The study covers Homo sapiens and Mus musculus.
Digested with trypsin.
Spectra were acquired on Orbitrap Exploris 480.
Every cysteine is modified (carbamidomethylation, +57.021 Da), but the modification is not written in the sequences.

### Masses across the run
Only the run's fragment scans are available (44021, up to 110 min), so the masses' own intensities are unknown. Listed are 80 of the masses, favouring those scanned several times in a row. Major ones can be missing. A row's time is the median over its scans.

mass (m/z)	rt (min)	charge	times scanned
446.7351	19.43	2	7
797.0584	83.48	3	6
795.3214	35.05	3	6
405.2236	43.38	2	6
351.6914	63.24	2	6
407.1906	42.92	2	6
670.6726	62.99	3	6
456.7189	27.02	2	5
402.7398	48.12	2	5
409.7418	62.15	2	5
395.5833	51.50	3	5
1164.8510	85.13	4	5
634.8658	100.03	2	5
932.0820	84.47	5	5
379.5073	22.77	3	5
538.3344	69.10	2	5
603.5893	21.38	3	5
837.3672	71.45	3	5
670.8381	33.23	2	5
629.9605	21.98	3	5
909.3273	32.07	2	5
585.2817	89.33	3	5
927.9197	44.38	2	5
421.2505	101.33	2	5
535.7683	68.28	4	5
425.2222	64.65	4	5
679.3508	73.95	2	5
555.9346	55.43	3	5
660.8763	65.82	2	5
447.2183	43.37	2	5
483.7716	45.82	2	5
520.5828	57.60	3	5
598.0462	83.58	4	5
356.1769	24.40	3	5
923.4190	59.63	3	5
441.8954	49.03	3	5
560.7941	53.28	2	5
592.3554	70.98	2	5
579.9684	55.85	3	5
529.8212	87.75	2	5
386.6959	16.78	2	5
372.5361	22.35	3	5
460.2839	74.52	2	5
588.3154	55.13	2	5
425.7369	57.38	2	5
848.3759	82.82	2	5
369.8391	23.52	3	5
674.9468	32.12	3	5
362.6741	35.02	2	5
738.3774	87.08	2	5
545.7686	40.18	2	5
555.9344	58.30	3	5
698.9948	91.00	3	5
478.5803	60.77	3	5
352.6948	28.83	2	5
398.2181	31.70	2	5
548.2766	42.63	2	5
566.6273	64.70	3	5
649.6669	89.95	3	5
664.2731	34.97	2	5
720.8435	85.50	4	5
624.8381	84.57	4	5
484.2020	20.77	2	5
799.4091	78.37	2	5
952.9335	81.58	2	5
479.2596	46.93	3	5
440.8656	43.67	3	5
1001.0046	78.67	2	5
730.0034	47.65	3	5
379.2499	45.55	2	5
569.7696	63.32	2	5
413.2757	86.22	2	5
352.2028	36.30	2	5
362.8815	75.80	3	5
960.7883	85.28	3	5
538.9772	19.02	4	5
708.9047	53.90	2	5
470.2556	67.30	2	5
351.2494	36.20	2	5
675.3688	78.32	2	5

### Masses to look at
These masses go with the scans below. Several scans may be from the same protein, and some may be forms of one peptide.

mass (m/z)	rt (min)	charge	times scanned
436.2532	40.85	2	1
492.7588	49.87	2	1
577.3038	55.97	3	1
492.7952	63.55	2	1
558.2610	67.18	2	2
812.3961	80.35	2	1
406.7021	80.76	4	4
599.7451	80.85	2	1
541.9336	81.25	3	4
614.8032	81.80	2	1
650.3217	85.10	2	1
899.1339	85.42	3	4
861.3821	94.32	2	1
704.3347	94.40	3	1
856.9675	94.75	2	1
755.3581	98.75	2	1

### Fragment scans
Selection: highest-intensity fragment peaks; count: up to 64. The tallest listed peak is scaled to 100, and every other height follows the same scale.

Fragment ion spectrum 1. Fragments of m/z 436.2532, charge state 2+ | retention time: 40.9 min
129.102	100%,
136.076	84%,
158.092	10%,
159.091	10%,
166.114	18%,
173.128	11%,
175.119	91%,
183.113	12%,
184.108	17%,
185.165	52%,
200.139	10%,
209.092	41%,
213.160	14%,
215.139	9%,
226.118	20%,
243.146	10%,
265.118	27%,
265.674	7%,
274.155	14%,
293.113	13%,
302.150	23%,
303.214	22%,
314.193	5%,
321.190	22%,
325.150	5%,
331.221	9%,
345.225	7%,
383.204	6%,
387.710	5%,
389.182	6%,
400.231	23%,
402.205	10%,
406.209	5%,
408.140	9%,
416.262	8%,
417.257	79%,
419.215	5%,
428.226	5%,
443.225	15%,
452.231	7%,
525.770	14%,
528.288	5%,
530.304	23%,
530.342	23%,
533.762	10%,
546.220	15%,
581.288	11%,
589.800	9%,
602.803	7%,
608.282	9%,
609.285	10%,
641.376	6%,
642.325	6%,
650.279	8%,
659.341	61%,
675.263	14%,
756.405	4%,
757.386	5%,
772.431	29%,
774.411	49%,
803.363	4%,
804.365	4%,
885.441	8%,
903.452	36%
Top hit: VLENAGLR (near certain)
From: F-actin-uncapping protein LRRC16A (CARMIL1, Q5VZK9)
Annotation: 175.119 -> y1, 345.225 -> y3, 416.262 -> y4, 530.304 -> y5, 659.341 -> y6, 772.431 -> y7, 213.160 -> b2, 158.092 -> y1-17, 642.325 -> y6-17, 185.165 -> a2

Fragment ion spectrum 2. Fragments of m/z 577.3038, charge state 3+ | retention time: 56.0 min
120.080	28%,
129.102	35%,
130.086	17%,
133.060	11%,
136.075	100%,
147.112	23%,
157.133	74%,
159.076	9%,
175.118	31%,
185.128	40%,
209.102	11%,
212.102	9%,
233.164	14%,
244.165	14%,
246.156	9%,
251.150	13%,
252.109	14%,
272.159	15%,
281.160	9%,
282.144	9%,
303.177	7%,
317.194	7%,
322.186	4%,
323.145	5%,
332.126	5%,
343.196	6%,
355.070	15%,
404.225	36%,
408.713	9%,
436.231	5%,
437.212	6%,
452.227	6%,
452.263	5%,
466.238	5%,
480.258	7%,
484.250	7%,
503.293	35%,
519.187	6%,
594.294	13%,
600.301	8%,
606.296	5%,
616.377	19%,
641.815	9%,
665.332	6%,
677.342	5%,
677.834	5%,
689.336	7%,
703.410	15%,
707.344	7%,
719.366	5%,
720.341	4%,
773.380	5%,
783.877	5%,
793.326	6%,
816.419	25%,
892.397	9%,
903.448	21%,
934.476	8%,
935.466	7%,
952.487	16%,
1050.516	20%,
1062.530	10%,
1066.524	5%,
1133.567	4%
Top hit: LASALAHNPNSGLHTIN (near certain)
From: F-actin-uncapping protein LRRC16A (CARMIL1, Q5VZK9)
Annotation: 133.060 -> y1, 484.250 -> y4, 952.487 -> y9, 1066.524 -> y10, 185.128 -> b2, 272.159 -> b3, 343.196 -> b4, 1133.567 -> b12, 466.238 -> y4-18, 934.476 -> y9-18, 157.133 -> a2, 244.165 -> a3, 322.186 -> internal LAH, 323.145 -> internal AHN, 436.231 -> internal LAHN, 606.296 -> internal PNSGLH

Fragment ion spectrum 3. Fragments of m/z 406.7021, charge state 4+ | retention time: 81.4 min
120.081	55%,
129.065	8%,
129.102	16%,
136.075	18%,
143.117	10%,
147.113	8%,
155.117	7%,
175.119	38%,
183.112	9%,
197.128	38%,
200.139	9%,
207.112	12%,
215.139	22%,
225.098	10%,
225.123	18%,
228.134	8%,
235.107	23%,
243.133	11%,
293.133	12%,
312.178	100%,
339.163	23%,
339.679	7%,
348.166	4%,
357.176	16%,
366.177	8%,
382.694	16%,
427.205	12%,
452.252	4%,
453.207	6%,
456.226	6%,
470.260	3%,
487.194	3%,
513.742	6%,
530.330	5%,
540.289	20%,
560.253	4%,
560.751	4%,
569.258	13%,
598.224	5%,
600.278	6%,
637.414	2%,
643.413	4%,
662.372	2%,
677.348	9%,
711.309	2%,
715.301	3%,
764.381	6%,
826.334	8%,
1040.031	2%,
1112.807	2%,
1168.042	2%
Top hit: ELNLQDFSHLDHR (near certain)
From: F-actin-uncapping protein LRRC16A (CARMIL1, Q5VZK9)
Annotation: 175.119 -> y1, 312.178 -> y2, 427.205 -> y3, 540.289 -> y4, 677.348 -> y5, 764.381 -> y6, 382.694 -> y6^2+, 456.226 -> y7^2+, 513.742 -> y8^2+, 243.133 -> b2, 357.176 -> b3, 470.260 -> b4, 569.258 -> y9-17^2+, 225.123 -> b2-18, 339.163 -> b3-18, 452.252 -> b4-18, 215.139 -> a2, 200.139 -> internal LN-28, 207.112 -> internal FS-28, 225.098 -> internal SH, 228.134 -> internal LN, 235.107 -> internal FS, 366.177 -> internal HLD, 453.207 -> internal SHLD, 487.194 -> internal DFSH, 120.081 -> F immonium

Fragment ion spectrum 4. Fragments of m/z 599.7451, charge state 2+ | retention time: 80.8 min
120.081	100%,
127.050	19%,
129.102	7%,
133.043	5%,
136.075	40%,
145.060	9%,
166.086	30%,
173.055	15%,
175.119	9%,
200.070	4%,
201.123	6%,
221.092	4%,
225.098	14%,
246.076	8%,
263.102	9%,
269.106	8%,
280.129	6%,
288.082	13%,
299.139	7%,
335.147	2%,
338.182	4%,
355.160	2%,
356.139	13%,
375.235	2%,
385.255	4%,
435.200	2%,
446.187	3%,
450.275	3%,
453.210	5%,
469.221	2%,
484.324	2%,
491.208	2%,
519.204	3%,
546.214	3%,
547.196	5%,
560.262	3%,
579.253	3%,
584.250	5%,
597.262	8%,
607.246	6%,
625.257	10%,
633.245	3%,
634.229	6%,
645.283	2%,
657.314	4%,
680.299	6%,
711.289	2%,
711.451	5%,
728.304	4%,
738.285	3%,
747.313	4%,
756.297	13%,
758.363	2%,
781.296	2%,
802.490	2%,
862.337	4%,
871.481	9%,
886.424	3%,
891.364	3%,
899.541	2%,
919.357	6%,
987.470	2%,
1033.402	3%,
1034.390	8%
Top hit: GDDLSHMYNF (near certain)
From: F-actin-uncapping protein LRRC16A (CARMIL1, Q5VZK9)
Annotation: 166.086 -> y1, 280.129 -> y2, 711.289 -> y5, 173.055 -> b2, 288.082 -> b3, 625.257 -> b6, 756.297 -> b7, 919.357 -> b8, 1033.402 -> b9, 263.102 -> y2-17, 781.296 -> y6-17, 607.246 -> b6-18, 738.285 -> b7-18, 145.060 -> a2, 597.262 -> a6, 728.304 -> a7, 891.364 -> a8, 201.123 -> internal LS, 225.098 -> internal SH, 269.106 -> internal HM, 338.182 -> internal LSH, 356.139 -> internal SHM, 453.210 -> internal DLSH, 469.221 -> internal LSHM, 519.204 -> internal SHMY, 546.214 -> internal HMYN, 120.081 -> F immonium, 136.075 -> Y immonium

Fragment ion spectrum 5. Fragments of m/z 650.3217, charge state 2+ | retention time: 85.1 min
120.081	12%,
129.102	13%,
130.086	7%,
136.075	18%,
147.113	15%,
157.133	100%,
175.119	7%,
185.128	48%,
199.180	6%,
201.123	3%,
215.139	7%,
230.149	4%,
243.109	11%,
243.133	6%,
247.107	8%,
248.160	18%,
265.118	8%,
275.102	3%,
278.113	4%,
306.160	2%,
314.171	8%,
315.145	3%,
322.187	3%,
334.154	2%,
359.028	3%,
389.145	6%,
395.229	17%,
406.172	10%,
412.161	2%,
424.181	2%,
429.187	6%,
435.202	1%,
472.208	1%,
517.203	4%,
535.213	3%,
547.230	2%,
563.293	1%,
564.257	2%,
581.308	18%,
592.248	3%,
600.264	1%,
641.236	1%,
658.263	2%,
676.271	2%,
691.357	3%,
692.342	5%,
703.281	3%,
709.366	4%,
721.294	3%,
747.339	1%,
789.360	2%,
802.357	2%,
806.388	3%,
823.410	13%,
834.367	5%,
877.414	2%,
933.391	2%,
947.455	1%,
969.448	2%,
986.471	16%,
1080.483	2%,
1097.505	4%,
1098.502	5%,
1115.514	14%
Top hit: ALEYNQWFTK (near certain)
From: F-actin-uncapping protein LRRC16A (CARMIL1, Q5VZK9)
Annotation: 147.113 -> y1, 248.160 -> y2, 395.229 -> y3, 581.308 -> y4, 709.366 -> y5, 823.410 -> y6, 986.471 -> y7, 1115.514 -> y8, 185.128 -> b2, 314.171 -> b3, 129.102 -> y1-18, 130.086 -> y1-17, 230.149 -> y2-18, 563.293 -> y4-18, 691.357 -> y5-18, 692.342 -> y5-17, 806.388 -> y6-17, 969.448 -> y7-17, 1097.505 -> y8-18, 157.133 -> a2, 215.139 -> internal LE-28, 243.109 -> internal NQ, 243.133 -> internal LE, 278.113 -> internal YN, 306.160 -> internal WF-28, 315.145 -> internal QW, 334.154 -> internal WF, 406.172 -> internal YNQ, 429.187 -> internal NQW, 435.202 -> internal WFT, 535.213 -> internal EYNQ, 592.248 -> internal YNQW, 120.081 -> F immonium, 136.075 -> Y immonium

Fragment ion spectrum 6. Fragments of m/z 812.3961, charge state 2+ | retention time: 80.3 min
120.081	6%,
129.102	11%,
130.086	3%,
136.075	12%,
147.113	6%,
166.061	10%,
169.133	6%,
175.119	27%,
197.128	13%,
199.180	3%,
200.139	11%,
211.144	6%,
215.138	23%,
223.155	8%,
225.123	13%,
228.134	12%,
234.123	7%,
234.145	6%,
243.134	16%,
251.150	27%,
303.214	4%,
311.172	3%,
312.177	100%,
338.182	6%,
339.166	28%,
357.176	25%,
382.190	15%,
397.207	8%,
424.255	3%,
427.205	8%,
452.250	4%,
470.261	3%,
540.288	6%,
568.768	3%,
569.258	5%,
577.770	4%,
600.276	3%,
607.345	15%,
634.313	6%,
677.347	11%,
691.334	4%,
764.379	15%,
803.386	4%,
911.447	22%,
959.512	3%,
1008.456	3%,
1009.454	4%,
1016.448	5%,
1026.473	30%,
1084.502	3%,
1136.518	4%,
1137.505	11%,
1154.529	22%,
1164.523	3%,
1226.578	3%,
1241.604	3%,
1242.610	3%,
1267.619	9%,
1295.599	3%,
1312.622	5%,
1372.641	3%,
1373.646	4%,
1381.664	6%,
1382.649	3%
Same neutral mass as scan 3, at another charge. Shared peaks include scan 3's b3, b4, y1, y2, y3, y4, y5 and y6.
Top hit: ELNLQDFSHLDHR (near certain)
From: F-actin-uncapping protein LRRC16A (CARMIL1, Q5VZK9)
Annotation: 175.119 -> y1, 312.177 -> y2, 427.205 -> y3, 540.288 -> y4, 677.347 -> y5, 764.379 -> y6, 911.447 -> y7, 1026.473 -> y8, 1154.529 -> y9, 577.770 -> y9^2+, 1267.619 -> y10, 634.313 -> y10^2+, 1381.664 -> y11, 691.334 -> y11^2+, 243.134 -> b2, 357.176 -> b3, 470.261 -> b4, 1084.502 -> b9, 1312.622 -> b11, 1008.456 -> y8-18, 1009.454 -> y8-17, 1136.518 -> y9-18, 1137.505 -> y9-17, 568.768 -> y9-18^2+, 569.258 -> y9-17^2+, 225.123 -> b2-18, 339.166 -> b3-18, 452.250 -> b4-18, 1295.599 -> b11-17, 215.138 -> a2, 803.386 -> parent-18^2+, 200.139 -> internal LN-28, 223.155 -> internal HL-28, 228.134 -> internal LN, 251.150 -> internal HL, 338.182 -> internal SHL, 120.081 -> F immonium

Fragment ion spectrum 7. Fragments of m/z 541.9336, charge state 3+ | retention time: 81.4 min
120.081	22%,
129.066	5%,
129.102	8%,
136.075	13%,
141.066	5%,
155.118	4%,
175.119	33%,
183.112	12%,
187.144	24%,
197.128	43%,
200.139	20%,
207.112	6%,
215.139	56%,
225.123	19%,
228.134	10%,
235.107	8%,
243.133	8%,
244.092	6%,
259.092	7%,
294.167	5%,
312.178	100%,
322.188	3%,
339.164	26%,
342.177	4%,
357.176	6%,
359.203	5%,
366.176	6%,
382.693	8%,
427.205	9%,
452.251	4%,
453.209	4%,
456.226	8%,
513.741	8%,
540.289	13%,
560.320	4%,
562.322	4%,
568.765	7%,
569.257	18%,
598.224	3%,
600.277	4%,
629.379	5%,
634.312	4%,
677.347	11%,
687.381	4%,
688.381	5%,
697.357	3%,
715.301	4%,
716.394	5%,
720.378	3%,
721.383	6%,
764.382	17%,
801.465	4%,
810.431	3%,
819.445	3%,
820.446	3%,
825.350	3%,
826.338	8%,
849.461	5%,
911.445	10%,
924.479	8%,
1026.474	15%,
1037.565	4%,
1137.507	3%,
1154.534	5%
The same neutral mass as scan 3, at another charge and at about the same time. The peaks in common include scan 3's y2, y3, y4, y5, y6, y6^2+, y7^2+ and y8^2+.
Top hit: ELNLQDFSHLDHR (near certain)
From: F-actin-uncapping protein LRRC16A (CARMIL1, Q5VZK9)
Annotation: 175.119 -> y1, 312.178 -> y2, 427.205 -> y3, 540.289 -> y4, 677.347 -> y5, 764.382 -> y6, 382.693 -> y6^2+, 911.445 -> y7, 456.226 -> y7^2+, 1026.474 -> y8, 513.741 -> y8^2+, 1154.534 -> y9, 634.312 -> y10^2+, 243.133 -> b2, 357.176 -> b3, 294.167 -> y2-18, 1137.507 -> y9-17, 568.765 -> y9-18^2+, 569.257 -> y9-17^2+, 225.123 -> b2-18, 339.164 -> b3-18, 452.251 -> b4-18, 215.139 -> a2, 200.139 -> internal LN-28, 207.112 -> internal FS-28, 228.134 -> internal LN, 235.107 -> internal FS, 244.092 -> internal QD, 366.176 -> internal HLD, 453.209 -> internal SHLD, 120.081 -> F immonium

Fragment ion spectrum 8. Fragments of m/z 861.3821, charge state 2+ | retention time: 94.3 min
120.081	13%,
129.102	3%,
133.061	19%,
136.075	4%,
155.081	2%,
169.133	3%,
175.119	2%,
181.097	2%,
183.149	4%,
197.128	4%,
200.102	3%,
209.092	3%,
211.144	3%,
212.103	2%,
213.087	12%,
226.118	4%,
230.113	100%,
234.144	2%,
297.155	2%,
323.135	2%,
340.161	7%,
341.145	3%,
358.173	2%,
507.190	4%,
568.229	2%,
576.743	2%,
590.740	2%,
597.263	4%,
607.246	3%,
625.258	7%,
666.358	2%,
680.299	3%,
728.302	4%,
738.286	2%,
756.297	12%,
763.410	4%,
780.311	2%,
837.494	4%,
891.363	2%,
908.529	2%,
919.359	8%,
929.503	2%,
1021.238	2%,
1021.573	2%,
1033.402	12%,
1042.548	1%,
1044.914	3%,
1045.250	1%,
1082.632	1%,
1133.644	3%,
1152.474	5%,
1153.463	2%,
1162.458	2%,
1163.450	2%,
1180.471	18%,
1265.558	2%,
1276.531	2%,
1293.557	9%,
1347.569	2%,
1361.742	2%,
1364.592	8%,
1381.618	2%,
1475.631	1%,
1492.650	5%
Compared with scan 4, this peptide measures about 523.27 Da heavier. Shared peaks include scan 4's b6, b7, b8 and b9.
Top hit: GDDLSHMYNFLAQPN (near certain)
From: F-actin-uncapping protein LRRC16A (CARMIL1, Q5VZK9)
Annotation: 133.061 -> y1, 230.113 -> y2, 358.173 -> y3, 625.258 -> b6, 756.297 -> b7, 919.359 -> b8, 1033.402 -> b9, 1180.471 -> b10, 590.740 -> b10^2+, 1293.557 -> b11, 1364.592 -> b12, 1492.650 -> b13, 212.103 -> y2-18, 213.087 -> y2-17, 340.161 -> y3-18, 341.145 -> y3-17, 607.246 -> b6-18, 738.286 -> b7-18, 1162.458 -> b10-18, 1163.450 -> b10-17, 1276.531 -> b11-17, 1347.569 -> b12-17, 1475.631 -> b13-17, 597.263 -> a6, 728.302 -> a7, 891.363 -> a8, 1152.474 -> a10, 1265.558 -> a11, 200.102 -> internal AQ, 226.118 -> internal QP, 297.155 -> internal AQP, 120.081 -> F immonium, 136.075 -> Y immonium

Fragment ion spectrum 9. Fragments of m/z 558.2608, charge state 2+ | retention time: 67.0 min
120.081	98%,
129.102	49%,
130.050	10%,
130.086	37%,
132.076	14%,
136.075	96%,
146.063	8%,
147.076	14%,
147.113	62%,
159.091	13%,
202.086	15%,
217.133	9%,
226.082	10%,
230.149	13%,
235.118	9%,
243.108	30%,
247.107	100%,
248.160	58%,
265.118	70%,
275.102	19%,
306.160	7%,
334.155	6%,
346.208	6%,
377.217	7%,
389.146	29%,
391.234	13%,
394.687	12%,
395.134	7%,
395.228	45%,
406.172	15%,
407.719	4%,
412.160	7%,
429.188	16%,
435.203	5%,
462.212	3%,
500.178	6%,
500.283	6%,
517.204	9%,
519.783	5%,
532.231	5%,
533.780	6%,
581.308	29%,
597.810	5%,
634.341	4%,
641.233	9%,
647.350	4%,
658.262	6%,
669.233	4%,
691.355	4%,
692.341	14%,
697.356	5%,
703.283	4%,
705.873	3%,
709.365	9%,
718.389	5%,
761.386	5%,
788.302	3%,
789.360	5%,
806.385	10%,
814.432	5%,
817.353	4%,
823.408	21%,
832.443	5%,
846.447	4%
Against scan 5, the neutral mass is about 184.12 Da lighter. Recurring here: scan 5's y1, y2, y3, y4, y5 and y6.
Top hit: EYNQWFTK (near certain)
From: F-actin-uncapping protein LRRC16A (CARMIL1, Q5VZK9)
Annotation: 147.113 -> y1, 248.160 -> y2, 395.228 -> y3, 581.308 -> y4, 709.365 -> y5, 823.408 -> y6, 129.102 -> y1-18, 130.086 -> y1-17, 230.149 -> y2-18, 377.217 -> y3-18, 691.355 -> y5-18, 692.341 -> y5-17, 806.385 -> y6-17, 275.102 -> b2-18, 389.146 -> b3-18, 517.204 -> b4-18, 703.283 -> b5-18, 265.118 -> a2, 243.108 -> internal NQ, 306.160 -> internal WF-28, 334.155 -> internal WF, 406.172 -> internal YNQ, 429.188 -> internal NQW, 435.203 -> internal WFT, 462.212 -> internal QWF, 120.081 -> F immonium, 136.075 -> Y immonium, 159.091 -> W immonium

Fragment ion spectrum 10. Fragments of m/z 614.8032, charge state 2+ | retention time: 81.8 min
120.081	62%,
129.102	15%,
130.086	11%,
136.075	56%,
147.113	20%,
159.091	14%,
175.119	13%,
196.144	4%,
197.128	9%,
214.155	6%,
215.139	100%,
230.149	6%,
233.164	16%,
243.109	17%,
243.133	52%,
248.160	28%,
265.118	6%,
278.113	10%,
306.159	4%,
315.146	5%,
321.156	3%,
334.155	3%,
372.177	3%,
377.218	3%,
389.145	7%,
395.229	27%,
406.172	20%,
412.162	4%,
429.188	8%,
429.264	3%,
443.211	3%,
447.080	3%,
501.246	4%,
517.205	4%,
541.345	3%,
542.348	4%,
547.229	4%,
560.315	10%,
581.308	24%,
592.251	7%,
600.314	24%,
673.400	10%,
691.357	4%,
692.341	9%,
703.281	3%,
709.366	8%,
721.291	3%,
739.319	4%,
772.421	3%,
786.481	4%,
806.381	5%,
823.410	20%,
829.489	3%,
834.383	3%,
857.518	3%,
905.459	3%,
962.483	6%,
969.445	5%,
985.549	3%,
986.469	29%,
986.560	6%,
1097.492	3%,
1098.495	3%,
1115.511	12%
Relative to scan 5, the neutral mass is about 71.04 Da lighter. Recurring here: that scan's y1, y2, y3, y4, y5, y6, y7 and y8. Moved by the same mass: scan 5's b3 to 243.133 (b2 here).
Top hit: LEYNQWFTK (near certain)
From: F-actin-uncapping protein LRRC16A (CARMIL1, Q5VZK9)
Annotation: 147.113 -> y1, 248.160 -> y2, 395.229 -> y3, 581.308 -> y4, 709.366 -> y5, 823.410 -> y6, 986.469 -> y7, 1115.511 -> y8, 243.133 -> b2, 834.383 -> b6, 129.102 -> y1-18, 130.086 -> y1-17, 230.149 -> y2-18, 377.218 -> y3-18, 691.357 -> y5-18, 692.341 -> y5-17, 806.381 -> y6-17, 969.445 -> y7-17, 1098.495 -> y8-17, 215.139 -> a2, 243.109 -> internal NQ, 278.113 -> internal YN, 306.159 -> internal WF-28, 315.146 -> internal QW, 334.155 -> internal WF, 406.172 -> internal YNQ, 429.188 -> internal NQW, 592.251 -> internal YNQW, 120.081 -> F immonium, 136.075 -> Y immonium, 159.091 -> W immonium

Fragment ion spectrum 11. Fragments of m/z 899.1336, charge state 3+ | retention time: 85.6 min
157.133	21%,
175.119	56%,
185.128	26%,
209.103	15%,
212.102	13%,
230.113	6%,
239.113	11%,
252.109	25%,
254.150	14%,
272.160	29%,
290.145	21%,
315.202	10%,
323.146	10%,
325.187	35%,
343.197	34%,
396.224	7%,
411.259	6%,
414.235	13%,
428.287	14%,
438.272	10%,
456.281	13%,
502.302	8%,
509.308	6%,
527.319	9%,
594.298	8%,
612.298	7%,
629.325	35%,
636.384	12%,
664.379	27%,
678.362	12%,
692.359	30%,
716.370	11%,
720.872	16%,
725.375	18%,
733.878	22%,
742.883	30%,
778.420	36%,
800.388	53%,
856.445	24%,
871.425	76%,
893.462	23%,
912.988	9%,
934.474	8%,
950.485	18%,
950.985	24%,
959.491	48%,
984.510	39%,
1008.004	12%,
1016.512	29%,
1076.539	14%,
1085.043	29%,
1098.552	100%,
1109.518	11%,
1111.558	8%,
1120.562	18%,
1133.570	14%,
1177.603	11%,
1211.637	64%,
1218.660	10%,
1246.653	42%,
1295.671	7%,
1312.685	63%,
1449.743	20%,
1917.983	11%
Relative to scan 2, this peptide measures about 965.49 Da heavier. Shared peaks include scan 2's b2, b3, b4 and b12. Moved by the same mass: that scan's y1 to 1098.552 (y10 here), y4 to 1449.743 (y13 here), y9 to 1917.983 (y18 here).
Top hit: LASALAHNPNSGLHTINLAGNPLEDR (near certain)
From: F-actin-uncapping protein LRRC16A (CARMIL1, Q5VZK9)
Annotation: 175.119 -> y1, 290.145 -> y2, 629.325 -> y5, 800.388 -> y7, 871.425 -> y8, 984.510 -> y9, 1098.552 -> y10, 1211.637 -> y11, 1312.685 -> y12, 1449.743 -> y13, 725.375 -> y13^2+, 1917.983 -> y18, 959.491 -> y18^2+, 1016.512 -> y19^2+, 1085.043 -> y20^2+, 1120.562 -> y21^2+, 185.128 -> b2, 272.160 -> b3, 343.197 -> b4, 456.281 -> b5, 527.319 -> b6, 664.379 -> b7, 778.420 -> b8, 1076.539 -> b11, 1133.570 -> b12, 1246.653 -> b13, 692.359 -> b14^2+, 742.883 -> b15^2+, 856.445 -> b17^2+, 912.988 -> b18^2+, 612.298 -> y5-17, 716.370 -> y13-18^2+, 950.485 -> y18-18^2+, 950.985 -> y18-17^2+, 1008.004 -> y19-17^2+, 1111.558 -> y21-18^2+, 254.150 -> b3-18, 325.187 -> b4-18, 438.272 -> b5-18, 509.308 -> b6-18, 733.878 -> b15-18^2+, 157.133 -> a2, 315.202 -> a4, 428.287 -> a5, 636.384 -> a7, 1218.660 -> a13, 893.462 -> parent-17^3+, 209.103 -> internal AH, 212.102 -> internal NP, 230.113 -> internal ASA, 239.113 -> internal HT, 252.109 -> internal HN, 323.146 -> internal AHN

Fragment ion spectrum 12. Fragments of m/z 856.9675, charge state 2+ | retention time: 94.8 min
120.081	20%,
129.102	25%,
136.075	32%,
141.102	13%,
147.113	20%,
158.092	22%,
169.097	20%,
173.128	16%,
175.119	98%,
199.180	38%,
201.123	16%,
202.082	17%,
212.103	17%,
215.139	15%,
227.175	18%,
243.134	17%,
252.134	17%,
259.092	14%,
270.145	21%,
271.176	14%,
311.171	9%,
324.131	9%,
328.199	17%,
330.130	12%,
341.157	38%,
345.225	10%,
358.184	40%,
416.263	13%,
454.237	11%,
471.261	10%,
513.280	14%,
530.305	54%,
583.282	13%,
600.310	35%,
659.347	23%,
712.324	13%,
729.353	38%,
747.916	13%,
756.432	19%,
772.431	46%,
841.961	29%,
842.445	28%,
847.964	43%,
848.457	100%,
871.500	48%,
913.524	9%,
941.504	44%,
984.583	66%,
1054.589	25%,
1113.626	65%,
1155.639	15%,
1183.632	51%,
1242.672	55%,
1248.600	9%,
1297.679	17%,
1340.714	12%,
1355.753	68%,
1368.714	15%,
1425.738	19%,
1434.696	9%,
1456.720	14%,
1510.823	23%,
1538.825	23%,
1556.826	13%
Relative to scan 1, the neutral mass is about 841.43 Da heavier. Shared peaks include scan 1's y1, y3, y4, y5, y6 and y7. Shifted by that mass: scan 1's b2 to 1054.589 (b9 here).
Top hit: SNRLEELVLENAGLR (near certain)
From: F-actin-uncapping protein LRRC16A (CARMIL1, Q5VZK9)
Annotation: 175.119 -> y1, 345.225 -> y3, 416.263 -> y4, 530.305 -> y5, 659.347 -> y6, 772.431 -> y7, 871.500 -> y8, 984.583 -> y9, 1113.626 -> y10, 1242.672 -> y11, 1355.753 -> y12, 756.432 -> y13^2+, 202.082 -> b2, 358.184 -> b3, 600.310 -> b5, 729.353 -> b6, 941.504 -> b8, 1054.589 -> b9, 1183.632 -> b10, 1297.679 -> b11, 1368.714 -> b12, 1425.738 -> b13, 1538.825 -> b14, 158.092 -> y1-17, 271.176 -> y2-17, 328.199 -> y3-17, 513.280 -> y5-17, 747.916 -> y13-17^2+, 341.157 -> b3-17, 454.237 -> b4-17, 583.282 -> b5-17, 712.324 -> b6-17, 1155.639 -> a10, 1340.714 -> a12, 1510.823 -> a14, 847.964 -> parent-18^2+, 848.457 -> parent-17^2+, 215.139 -> internal LE-28, 243.134 -> internal LE, 259.092 -> internal EE

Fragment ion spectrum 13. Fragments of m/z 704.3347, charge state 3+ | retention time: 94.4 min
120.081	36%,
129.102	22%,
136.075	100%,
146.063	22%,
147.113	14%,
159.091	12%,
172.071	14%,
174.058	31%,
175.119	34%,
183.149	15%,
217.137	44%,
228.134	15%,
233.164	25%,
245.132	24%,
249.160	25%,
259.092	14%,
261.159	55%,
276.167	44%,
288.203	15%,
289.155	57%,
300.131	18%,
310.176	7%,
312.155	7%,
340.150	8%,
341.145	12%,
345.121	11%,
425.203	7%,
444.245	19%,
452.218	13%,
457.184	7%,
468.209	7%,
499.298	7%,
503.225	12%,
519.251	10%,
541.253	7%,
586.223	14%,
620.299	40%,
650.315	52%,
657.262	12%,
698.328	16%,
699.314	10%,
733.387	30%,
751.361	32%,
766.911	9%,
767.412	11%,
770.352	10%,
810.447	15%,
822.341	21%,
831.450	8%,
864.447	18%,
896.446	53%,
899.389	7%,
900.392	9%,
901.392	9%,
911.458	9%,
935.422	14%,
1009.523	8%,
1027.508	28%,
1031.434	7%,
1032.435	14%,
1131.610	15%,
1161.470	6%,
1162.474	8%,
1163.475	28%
Top hit: EEVQWDVDTIYLTQDTR (near certain)
From: F-actin-uncapping protein LRRC16A (CARMIL1, Q5VZK9)
Annotation: 175.119 -> y1, 276.167 -> y2, 519.251 -> y4, 620.299 -> y5, 733.387 -> y6, 896.446 -> y7, 1009.523 -> y8, 259.092 -> b2, 340.150 -> b3-18, 468.209 -> b4-18, 698.328 -> parent-18^3+, 136.075 -> Y immonium, 159.091 -> W immonium

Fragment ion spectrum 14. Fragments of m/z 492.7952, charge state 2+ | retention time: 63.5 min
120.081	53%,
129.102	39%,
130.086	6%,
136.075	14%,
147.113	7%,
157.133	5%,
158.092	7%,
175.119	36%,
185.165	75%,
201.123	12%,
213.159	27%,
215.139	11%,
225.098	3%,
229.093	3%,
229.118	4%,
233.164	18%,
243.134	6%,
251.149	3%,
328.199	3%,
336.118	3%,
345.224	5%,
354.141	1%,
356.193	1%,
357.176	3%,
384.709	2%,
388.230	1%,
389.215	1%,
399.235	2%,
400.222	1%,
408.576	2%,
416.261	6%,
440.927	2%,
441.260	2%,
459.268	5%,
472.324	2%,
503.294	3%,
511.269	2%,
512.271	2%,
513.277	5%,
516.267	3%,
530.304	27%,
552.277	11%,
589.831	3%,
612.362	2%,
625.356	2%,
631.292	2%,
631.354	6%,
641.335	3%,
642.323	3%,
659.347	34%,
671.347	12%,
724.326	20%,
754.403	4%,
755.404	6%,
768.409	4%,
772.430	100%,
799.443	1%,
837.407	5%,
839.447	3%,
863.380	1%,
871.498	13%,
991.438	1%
Against scan 1, this peptide measures about 113.08 Da heavier. The peaks in common include that scan's y1, y3, y4, y5, y6 and y7.
Top hit: LVLENAGLR (near certain)
From: F-actin-uncapping protein LRRC16A (CARMIL1, Q5VZK9)
Annotation: 175.119 -> y1, 345.224 -> y3, 416.261 -> y4, 530.304 -> y5, 659.347 -> y6, 772.430 -> y7, 871.498 -> y8, 213.159 -> b2, 158.092 -> y1-17, 328.199 -> y3-17, 399.235 -> y4-17, 513.277 -> y5-17, 641.335 -> y6-18, 642.323 -> y6-17, 755.404 -> y7-17, 185.165 -> a2, 215.139 -> internal LE-28, 243.134 -> internal LE, 356.193 -> internal NAGL, 357.176 -> internal LEN

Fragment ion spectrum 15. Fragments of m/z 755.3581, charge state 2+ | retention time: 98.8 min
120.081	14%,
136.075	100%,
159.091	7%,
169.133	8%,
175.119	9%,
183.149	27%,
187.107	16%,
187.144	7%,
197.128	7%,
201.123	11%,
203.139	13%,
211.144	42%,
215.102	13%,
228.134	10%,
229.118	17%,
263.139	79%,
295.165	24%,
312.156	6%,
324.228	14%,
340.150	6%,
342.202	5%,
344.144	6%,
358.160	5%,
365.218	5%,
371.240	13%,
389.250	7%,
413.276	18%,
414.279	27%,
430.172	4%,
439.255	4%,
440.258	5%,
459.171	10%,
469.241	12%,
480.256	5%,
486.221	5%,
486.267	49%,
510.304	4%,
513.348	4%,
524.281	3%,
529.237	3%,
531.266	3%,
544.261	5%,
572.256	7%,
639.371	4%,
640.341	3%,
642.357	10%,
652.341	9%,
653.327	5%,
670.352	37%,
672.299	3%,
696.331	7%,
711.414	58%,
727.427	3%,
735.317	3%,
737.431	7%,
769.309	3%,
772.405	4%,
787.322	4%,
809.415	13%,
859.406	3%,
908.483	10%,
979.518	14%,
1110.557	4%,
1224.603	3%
Top hit: EEVQWDVDTIYL (likely)
From: F-actin-uncapping protein LRRC16A (CARMIL1, Q5VZK9), if the peptide is right
Annotation: 295.165 -> y2, 358.160 -> b3, 486.221 -> b4, 672.299 -> b5, 787.322 -> b6, 340.150 -> b3-18, 769.309 -> b6-18, 136.075 -> Y immonium, 159.091 -> W immonium

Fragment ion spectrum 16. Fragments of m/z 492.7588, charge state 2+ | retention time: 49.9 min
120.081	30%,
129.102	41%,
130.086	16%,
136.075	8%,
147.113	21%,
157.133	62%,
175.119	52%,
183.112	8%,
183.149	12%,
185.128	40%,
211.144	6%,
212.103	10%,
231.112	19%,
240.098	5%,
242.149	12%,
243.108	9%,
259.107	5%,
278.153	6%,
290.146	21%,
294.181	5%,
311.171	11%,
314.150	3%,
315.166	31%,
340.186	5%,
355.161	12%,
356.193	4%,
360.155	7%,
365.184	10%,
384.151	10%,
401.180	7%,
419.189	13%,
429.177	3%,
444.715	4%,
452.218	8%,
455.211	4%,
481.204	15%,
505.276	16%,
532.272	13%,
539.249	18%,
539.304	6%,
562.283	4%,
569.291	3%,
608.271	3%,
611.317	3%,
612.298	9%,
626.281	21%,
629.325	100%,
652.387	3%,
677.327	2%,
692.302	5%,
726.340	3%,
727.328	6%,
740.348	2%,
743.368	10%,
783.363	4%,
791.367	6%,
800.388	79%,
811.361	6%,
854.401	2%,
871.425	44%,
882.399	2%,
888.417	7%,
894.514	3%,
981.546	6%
Relative to scan 11, the neutral mass is about 1710.88 Da lighter. Shared peaks include scan 11's b2, y1, y2, y5, y7 and y8.
Top hit: LAGNPLEDR (near certain)
From: F-actin-uncapping protein LRRC16A (CARMIL1, Q5VZK9)
Annotation: 175.119 -> y1, 290.146 -> y2, 419.189 -> y3, 532.272 -> y4, 629.325 -> y5, 315.166 -> y5^2+, 743.368 -> y6, 800.388 -> y7, 871.425 -> y8, 185.128 -> b2, 242.149 -> b3, 356.193 -> b4, 401.180 -> y3-18, 611.317 -> y5-18, 612.298 -> y5-17, 726.340 -> y6-17, 783.363 -> y7-17, 854.401 -> y8-17, 157.133 -> a2, 183.149 -> internal PL-28, 211.144 -> internal PL, 212.103 -> internal NP, 243.108 -> internal AGN, 340.186 -> internal PLE, 455.211 -> internal PLED

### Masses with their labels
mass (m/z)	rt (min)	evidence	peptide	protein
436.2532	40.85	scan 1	VLENAGLR	CARMIL1
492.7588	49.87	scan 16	LAGNPLEDR	CARMIL1
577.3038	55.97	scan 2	LASALAHNPNSGLHTIN	CARMIL1
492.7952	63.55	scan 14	LVLENAGLR	CARMIL1
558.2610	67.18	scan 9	EYNQWFTK	CARMIL1
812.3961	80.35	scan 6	ELNLQDFSHLDHR	CARMIL1
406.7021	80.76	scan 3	ELNLQDFSHLDHR	CARMIL1
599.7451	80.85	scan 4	GDDLSHMYNF	CARMIL1
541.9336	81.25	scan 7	ELNLQDFSHLDHR	CARMIL1
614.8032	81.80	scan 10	LEYNQWFTK	CARMIL1
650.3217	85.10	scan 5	ALEYNQWFTK	CARMIL1
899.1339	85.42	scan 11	LASALAHNPNSGLHTINLAGNPLEDR	CARMIL1
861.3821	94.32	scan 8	GDDLSHMYNFLAQPN	CARMIL1
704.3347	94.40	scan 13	EEVQWDVDTIYLTQDTR	CARMIL1
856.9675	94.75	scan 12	SNRLEELVLENAGLR	CARMIL1
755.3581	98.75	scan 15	EEVQWDVDTIYL (uncertain)	CARMIL1, if the peptide is right

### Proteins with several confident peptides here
- Scans 1, 2, 3, 4, 5, 6, 7, 8, 9, 10, 11, 12, 13, 14 and 16: 13 peptides of F-actin-uncapping protein LRRC16A (CARMIL1, Q5VZK9). These scans cover residues 176-205, 213-222, 245-259, 266-291 and 351-365 of its 1371 residues. Scan 15 may belong here too.